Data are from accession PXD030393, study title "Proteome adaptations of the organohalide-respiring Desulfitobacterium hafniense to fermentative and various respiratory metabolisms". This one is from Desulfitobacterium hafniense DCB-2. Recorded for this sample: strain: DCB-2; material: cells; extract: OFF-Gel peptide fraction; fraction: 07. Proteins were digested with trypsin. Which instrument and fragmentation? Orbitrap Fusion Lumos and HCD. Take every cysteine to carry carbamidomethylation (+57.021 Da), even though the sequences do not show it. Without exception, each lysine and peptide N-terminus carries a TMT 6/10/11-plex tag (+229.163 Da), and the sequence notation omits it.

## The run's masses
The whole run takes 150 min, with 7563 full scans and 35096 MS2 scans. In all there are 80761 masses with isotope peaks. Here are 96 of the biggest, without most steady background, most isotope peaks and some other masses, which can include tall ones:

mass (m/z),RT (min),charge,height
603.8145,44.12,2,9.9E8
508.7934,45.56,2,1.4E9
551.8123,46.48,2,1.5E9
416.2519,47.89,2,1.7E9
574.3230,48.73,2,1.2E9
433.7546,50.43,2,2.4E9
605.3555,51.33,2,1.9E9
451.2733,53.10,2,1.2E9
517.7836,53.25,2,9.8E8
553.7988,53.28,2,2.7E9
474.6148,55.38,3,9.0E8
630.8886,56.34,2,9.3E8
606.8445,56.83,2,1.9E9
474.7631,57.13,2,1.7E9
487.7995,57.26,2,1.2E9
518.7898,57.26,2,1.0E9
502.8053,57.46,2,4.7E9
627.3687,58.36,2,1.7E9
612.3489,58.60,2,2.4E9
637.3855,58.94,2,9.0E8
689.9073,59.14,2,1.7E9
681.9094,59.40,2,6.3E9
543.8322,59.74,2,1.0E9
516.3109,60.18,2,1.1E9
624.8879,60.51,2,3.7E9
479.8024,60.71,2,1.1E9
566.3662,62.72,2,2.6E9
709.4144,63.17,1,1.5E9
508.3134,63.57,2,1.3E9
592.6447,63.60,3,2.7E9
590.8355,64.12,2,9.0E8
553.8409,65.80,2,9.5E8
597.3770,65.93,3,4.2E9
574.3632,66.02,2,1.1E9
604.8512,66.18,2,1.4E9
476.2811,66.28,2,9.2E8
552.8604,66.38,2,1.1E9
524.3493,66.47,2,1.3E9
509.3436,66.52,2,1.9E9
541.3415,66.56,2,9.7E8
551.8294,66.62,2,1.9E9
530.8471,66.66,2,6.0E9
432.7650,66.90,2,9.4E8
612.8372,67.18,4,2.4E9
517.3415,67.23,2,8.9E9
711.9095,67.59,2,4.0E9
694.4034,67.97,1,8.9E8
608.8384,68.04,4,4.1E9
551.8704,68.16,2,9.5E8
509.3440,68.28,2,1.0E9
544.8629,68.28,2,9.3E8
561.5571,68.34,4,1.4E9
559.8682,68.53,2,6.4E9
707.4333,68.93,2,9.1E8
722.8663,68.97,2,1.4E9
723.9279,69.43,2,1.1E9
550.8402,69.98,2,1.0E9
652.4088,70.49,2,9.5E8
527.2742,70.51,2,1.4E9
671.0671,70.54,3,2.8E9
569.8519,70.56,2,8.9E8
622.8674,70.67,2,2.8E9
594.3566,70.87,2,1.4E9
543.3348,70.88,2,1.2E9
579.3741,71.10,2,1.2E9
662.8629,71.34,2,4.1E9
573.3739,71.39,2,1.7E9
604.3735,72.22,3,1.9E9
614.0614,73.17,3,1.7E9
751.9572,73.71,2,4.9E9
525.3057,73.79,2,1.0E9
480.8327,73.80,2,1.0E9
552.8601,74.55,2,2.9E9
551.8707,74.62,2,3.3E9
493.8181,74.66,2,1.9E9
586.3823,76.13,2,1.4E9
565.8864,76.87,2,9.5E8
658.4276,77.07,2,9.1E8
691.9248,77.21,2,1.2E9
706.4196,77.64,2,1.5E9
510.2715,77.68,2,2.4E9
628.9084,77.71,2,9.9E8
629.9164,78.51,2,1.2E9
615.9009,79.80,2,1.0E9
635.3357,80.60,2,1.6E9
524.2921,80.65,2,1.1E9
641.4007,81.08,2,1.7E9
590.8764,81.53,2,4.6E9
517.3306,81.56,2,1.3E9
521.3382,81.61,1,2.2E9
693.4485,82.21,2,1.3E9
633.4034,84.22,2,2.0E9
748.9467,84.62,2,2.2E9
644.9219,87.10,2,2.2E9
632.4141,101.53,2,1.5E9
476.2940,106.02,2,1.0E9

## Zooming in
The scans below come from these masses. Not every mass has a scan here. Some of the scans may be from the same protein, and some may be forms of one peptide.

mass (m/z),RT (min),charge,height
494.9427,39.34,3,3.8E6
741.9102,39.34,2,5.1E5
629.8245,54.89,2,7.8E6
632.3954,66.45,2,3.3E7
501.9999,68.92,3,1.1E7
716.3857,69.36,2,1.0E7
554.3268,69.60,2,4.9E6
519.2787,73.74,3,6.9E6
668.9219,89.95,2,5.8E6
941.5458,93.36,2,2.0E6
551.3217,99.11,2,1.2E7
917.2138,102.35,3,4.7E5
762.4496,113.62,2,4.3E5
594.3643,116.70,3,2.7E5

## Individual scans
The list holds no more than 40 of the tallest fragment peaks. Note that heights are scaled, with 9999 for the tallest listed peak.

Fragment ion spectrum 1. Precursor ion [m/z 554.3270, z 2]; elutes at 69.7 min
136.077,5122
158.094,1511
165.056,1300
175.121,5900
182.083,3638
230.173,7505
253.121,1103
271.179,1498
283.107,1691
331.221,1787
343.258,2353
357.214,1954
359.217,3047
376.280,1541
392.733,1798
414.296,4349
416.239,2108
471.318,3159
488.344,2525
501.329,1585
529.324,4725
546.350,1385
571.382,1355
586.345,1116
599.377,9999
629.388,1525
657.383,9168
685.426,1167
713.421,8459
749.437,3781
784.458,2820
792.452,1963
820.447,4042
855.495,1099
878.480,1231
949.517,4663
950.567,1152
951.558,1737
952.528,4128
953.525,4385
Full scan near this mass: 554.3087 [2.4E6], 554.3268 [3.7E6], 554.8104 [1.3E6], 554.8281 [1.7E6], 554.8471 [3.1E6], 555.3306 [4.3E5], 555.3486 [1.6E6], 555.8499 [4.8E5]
Putative peptide: EGLQYIR
Certainty: almost certain, 99%
Peak assignments:
  657.38 b_4
  230.17 cleaved tag
  175.12 y_1
  136.08 Imm-Y
  529.32 b_3
  820.45 b_5
  749.44 y_6
  359.22 b_1
  416.24 b_2
  792.45 a_5
  331.22 a_1
  501.33 a_3
  629.39 a_4
  158.09 y_1-NH3
  271.18 y_2-NH3

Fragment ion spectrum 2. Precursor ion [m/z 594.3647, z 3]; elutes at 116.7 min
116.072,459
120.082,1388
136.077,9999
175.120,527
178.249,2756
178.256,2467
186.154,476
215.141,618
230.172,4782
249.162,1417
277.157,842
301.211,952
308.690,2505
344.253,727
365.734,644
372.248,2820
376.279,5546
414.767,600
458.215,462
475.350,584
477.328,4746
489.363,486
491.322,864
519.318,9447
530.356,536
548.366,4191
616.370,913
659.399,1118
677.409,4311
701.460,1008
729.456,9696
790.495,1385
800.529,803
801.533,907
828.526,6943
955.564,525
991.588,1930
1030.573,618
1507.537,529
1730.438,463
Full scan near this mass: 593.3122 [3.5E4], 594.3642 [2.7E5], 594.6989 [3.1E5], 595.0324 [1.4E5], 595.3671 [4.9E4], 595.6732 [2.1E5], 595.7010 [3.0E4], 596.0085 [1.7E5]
Putative peptide: AAFPLVYLEATK
Certainty: almost certain, 99%
Peak assignments:
  136.08 Imm-Y
  729.46 b_5
  519.32 b_3
  828.53 b_6
  376.28 y_1
  230.17 cleaved tag
  477.33 y_2
  677.41 y_4
  548.37 y_3
  372.25 b_2
  991.59 b_7
  249.16 internal-YL-CO
  120.08 Imm-F
  790.50 y_5
  659.40 y_4-H2O
  701.46 a_5
  301.21 b_1
  616.37 b_4
  491.32 a_3
  277.16 internal-YL
  800.53 a_6
  344.25 a_2
  530.36 y_3-H2O

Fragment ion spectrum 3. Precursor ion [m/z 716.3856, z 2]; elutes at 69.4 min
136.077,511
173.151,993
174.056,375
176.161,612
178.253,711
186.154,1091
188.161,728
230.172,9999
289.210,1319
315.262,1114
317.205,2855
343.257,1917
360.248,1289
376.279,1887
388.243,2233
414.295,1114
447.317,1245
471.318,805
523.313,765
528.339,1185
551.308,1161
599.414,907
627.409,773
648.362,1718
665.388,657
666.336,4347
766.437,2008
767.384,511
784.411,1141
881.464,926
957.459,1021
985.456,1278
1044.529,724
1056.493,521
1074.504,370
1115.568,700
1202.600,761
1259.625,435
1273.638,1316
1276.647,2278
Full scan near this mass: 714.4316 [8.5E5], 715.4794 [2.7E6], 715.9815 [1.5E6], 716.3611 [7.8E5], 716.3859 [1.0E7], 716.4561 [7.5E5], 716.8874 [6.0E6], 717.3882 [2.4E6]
Putative peptide: SAYDTW(diox)AK
Certainty: highly likely, 90%
Peak assignments:
  230.17 cleaved tag
  666.34 b_4
  317.21 b_1
  388.24 b_2
  766.44 y_4
  376.28 y_1
  648.36 y_3-NH3
  289.21 a_1
  360.25 a_2
  985.46 b_6
  447.32 y_2
  551.31 b_3
  957.46 a_6
  881.46 y_5
  523.31 a_3
  1044.53 y_6
  1115.57 y_7
  665.39 y_3
  1056.49 b_7
  136.08 Imm-Y
  767.38 b_5

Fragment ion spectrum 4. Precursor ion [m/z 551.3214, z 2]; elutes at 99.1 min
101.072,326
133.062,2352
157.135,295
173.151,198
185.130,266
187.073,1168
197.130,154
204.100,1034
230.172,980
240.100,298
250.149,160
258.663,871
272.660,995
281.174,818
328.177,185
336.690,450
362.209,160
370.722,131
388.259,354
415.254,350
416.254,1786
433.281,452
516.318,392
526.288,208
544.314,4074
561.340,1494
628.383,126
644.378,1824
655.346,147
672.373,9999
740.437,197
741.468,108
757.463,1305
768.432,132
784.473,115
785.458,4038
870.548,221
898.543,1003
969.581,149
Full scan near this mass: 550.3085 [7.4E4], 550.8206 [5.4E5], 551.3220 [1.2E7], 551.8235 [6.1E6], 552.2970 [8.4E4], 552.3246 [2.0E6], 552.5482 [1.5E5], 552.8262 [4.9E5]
Putative peptide: WQQILAN
Certainty: almost certain, 99%
Peak assignments:
  672.37 b_3
  544.31 b_2
  785.46 b_4
  133.06 y_1
  644.38 a_3
  416.25 b_1
  757.46 a_4
  187.07 y_2-NH3
  204.10 y_2
  898.54 b_5
  230.17 cleaved tag
  516.32 a_2
  388.26 a_1
  101.07 Imm-Q
  157.14 internal-LA-CO
  185.13 internal-LA
  870.55 a_5
  969.58 b_6
  655.35 b_3-NH3
  768.43 b_4-NH3

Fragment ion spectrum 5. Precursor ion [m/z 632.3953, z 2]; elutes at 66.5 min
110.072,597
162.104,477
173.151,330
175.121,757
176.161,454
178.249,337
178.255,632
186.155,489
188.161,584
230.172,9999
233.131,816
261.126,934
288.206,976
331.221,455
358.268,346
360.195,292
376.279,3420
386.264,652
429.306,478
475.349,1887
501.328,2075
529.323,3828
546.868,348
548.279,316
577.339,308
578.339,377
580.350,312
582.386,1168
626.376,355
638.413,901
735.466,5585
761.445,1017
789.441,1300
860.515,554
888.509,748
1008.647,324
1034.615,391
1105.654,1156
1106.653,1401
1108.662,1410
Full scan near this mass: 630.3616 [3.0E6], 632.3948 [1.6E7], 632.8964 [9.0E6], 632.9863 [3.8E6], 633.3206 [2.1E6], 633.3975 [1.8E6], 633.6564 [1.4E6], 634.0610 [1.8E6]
Putative peptide: none found

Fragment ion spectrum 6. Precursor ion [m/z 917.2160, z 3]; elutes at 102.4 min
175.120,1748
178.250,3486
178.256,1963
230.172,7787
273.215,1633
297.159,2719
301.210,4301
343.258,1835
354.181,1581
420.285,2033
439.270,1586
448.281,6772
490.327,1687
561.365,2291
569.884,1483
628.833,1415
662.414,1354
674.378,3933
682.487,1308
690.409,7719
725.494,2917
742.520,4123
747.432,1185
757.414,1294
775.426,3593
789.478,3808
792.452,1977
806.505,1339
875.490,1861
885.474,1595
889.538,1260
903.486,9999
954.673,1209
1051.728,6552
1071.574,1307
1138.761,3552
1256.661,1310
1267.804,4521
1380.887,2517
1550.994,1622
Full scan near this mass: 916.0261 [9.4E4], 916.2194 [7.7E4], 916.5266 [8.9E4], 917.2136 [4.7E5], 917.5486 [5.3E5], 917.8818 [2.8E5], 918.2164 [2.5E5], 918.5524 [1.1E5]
Putative peptide: AFPETQPAQGLIESPIVPIKR
Certainty: almost certain, 99%
Peak assignments:
  903.49 b_6
  230.17 cleaved tag
  448.28 b_2
  1051.73 y_7
  1267.80 y_9
  301.21 b_1
  742.52 y_4
  674.38 b_4
  775.43 b_5
  1138.76 y_8
  725.49 y_4-NH3
  297.16 internal-QPA
  1380.89 y_10
  561.37 y_8-NH3++
  420.29 a_2
  875.49 a_6
  175.12 y_1
  273.22 a_1
  1550.99 y_12
  885.47 b_6-H2O
  354.18 internal-PAQG
  569.88 y_8++
  1256.66 b_10
  1071.57 b_8
  757.41 b_5-H2O
  954.67 y_6
  747.43 a_5

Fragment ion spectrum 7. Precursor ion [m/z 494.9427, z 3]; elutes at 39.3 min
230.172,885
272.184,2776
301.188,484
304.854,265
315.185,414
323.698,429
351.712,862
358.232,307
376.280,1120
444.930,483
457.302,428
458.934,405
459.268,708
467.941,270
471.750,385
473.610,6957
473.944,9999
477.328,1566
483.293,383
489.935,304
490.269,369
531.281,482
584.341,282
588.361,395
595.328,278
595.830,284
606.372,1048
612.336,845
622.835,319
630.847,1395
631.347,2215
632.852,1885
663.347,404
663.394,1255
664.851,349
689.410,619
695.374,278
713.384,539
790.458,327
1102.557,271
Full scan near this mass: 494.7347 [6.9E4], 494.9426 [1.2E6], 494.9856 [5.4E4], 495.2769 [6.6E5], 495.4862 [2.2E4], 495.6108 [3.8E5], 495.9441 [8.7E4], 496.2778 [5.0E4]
Putative peptide: GRGETM(ox)ETK
Certainty: highly likely, 90%
Peak assignments:
  477.33 y_2
  376.28 y_1
  606.37 y_3
  230.17 cleaved tag
  612.34 b_4-NH3
  713.38 b_5-NH3
  315.19 b_4++
  588.36 y_3-H2O
  483.29 b_3-NH3

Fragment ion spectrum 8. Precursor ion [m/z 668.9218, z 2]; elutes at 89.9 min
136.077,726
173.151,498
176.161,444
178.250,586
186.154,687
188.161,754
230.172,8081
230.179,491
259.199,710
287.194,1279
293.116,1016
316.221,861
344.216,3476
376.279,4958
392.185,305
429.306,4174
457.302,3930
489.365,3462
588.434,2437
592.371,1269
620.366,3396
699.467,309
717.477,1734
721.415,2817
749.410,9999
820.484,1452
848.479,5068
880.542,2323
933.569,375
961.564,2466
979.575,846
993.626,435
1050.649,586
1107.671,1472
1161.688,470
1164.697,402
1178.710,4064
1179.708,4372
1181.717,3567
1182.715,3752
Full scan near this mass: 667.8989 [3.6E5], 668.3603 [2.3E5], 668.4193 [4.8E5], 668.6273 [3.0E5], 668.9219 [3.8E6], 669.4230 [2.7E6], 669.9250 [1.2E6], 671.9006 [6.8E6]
Putative peptide: GGIYEVLK
Certainty: almost certain, 99%
Peak assignments:
  749.41 b_5
  230.17 cleaved tag
  848.48 b_6
  376.28 y_1
  429.31 a_3
  457.30 b_3
  344.22 b_2
  489.37 y_2
  620.37 b_4
  721.42 a_5
  961.56 b_7
  588.43 y_3
  880.54 y_5
  717.48 y_4
  820.48 a_6
  287.19 b_1
  592.37 a_4
  293.12 internal-YE
  316.22 a_2
  136.08 Imm-Y
  259.20 a_1
  1050.65 y_7
  993.63 y_6
  933.57 a_7
  699.47 y_4-H2O
  392.19 internal-YEV

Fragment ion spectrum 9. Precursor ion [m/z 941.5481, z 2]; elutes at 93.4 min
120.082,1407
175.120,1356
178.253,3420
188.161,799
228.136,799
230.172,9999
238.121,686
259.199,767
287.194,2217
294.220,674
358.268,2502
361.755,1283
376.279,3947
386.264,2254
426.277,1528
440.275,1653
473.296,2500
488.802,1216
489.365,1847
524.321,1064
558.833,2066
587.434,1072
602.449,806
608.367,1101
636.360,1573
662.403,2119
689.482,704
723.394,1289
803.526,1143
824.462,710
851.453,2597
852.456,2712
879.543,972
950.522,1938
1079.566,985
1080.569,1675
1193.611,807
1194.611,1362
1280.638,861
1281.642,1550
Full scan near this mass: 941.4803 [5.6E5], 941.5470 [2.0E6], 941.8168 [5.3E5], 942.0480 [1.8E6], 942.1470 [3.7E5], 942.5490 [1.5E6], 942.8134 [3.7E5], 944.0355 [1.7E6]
Putative peptide: GVSYSQVENSLLK
Certainty: almost certain, 99%
Peak assignments:
  230.17 cleaved tag
  376.28 y_1
  852.46 b_6 13C
  851.45 b_6
  358.27 a_2
  473.30 b_3
  386.26 b_2
  287.19 b_1
  950.52 b_7
  489.37 y_2
  636.36 b_4
  723.39 b_5
  803.53 y_5
  608.37 a_4
  1079.57 b_8
  1280.64 b_10
  1193.61 b_9
  602.45 y_3
  228.14 internal-QV
  259.20 a_1
  689.48 y_4

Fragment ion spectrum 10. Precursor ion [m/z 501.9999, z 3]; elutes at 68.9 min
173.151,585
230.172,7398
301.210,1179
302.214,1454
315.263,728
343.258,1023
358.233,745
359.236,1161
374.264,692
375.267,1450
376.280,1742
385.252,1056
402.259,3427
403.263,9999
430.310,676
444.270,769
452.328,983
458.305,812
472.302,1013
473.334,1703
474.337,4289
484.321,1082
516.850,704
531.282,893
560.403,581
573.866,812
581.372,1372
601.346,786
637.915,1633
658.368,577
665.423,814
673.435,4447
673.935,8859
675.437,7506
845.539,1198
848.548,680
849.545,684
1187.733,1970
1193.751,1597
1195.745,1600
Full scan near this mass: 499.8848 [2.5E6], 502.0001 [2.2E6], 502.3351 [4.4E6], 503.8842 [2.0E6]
Putative peptide: LEEGLKK
Certainty: highly likely, 85%
Alternative assignments: another sequence or form [less likely, 15%]
Peak assignments:
  230.17 cleaved tag
  376.28 y_1
  581.37 y_6++
  343.26 b_1
  472.30 b_2
  452.33 y_4++
  601.35 b_3
  315.26 a_1
  516.85 y_5++
  658.37 b_4

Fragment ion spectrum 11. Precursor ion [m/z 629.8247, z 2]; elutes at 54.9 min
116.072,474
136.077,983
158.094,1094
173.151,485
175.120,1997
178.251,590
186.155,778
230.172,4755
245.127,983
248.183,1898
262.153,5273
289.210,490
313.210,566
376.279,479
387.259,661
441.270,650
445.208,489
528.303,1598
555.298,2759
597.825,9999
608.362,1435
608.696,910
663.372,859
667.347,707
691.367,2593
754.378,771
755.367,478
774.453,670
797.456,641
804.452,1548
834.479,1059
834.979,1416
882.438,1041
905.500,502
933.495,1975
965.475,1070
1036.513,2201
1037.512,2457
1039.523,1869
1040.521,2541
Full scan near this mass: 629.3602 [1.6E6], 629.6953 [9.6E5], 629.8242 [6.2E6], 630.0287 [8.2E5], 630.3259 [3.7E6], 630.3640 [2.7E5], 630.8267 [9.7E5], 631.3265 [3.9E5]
Putative peptide: M(ox)QSYLESR
Certainty: almost certain, 99%
Peak assignments:
  597.83 p-CH4SO++
  262.15 y_2
  230.17 cleaved tag
  691.37 b_4-CH4SO
  175.12 y_1
  933.50 b_6-CH4SO
  528.30 b_3-CH4SO
  804.45 b_5-CH4SO
  158.09 y_1-NH3
  882.44 y_7
  136.08 Imm-Y
  245.13 y_2-NH3
  754.38 y_6
  667.35 y_5
  441.27 b_2-CH4SO
  755.37 b_4

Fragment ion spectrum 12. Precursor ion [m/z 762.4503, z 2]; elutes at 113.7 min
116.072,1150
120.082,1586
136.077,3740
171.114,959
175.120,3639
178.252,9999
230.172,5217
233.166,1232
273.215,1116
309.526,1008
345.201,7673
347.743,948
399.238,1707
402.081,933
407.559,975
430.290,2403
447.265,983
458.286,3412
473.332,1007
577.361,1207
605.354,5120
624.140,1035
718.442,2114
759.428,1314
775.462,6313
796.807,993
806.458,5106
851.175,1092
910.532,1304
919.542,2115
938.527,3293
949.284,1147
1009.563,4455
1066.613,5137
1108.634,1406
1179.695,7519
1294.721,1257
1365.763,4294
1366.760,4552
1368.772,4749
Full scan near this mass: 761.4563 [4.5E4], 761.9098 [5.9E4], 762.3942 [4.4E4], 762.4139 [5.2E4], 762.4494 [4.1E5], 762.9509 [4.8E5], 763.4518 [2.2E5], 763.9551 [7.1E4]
Putative peptide: DLFLGYAVAGLR
Certainty: almost certain, 99%
Peak assignments:
  345.20 b_1
  1179.70 y_11
  775.46 b_5
  230.17 cleaved tag
  1066.61 y_10
  605.35 b_3
  806.46 y_8
  1009.56 b_7
  136.08 Imm-Y
  175.12 y_1
  458.29 b_2
  938.53 b_6
  430.29 a_2
  919.54 y_9
  718.44 b_4
  399.24 y_4-NH3
  120.08 Imm-F
  1108.63 b_8
  910.53 a_6
  577.36 a_3
  171.11 internal-LG

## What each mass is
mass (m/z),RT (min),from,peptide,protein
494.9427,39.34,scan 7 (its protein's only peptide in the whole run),GRGETM(ox)ETK,Integron cassette protein domain-containing protein (B8G2H1) (rests on one peptide)
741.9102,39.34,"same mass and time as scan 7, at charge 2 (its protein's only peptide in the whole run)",GRGETM(ox)ETK,Integron cassette protein domain-containing protein (B8G2H1) (rests on one peptide)
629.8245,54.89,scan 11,M(ox)QSYLESR,dsdA
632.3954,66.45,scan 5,unlabelled,-
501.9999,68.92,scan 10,LEEGLKK,a variant or close relative of dsdA
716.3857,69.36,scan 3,SAYDTW(diox)AK,mtgB
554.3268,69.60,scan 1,EGLQYIR,dsdA
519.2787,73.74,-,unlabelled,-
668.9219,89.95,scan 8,GGIYEVLK,dsdA
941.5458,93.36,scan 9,GVSYSQVENSLLK,rnpA
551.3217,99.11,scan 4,WQQILAN,mtgB
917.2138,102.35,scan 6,AFPETQPAQGLIESPIVPIKR,dsdA
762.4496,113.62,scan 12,DLFLGYAVAGLR,dsdA
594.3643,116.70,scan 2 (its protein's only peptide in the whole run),AAFPLVYLEATK,Methyltransferase type 11 (B8FPB3) (rests on one peptide)

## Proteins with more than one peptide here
- Scans 1, 6, 8, 10, 11 and 12: 6 peptides of Probable D-serine dehydratase (dsdA, Q24WR0) or of its close relatives.
- Scans 3 and 4: 2 peptides of Glycine betaine methyltransferase (mtgB, Q24SP7). These scans cover residues 425-432 and 445-451 of its 479 residues.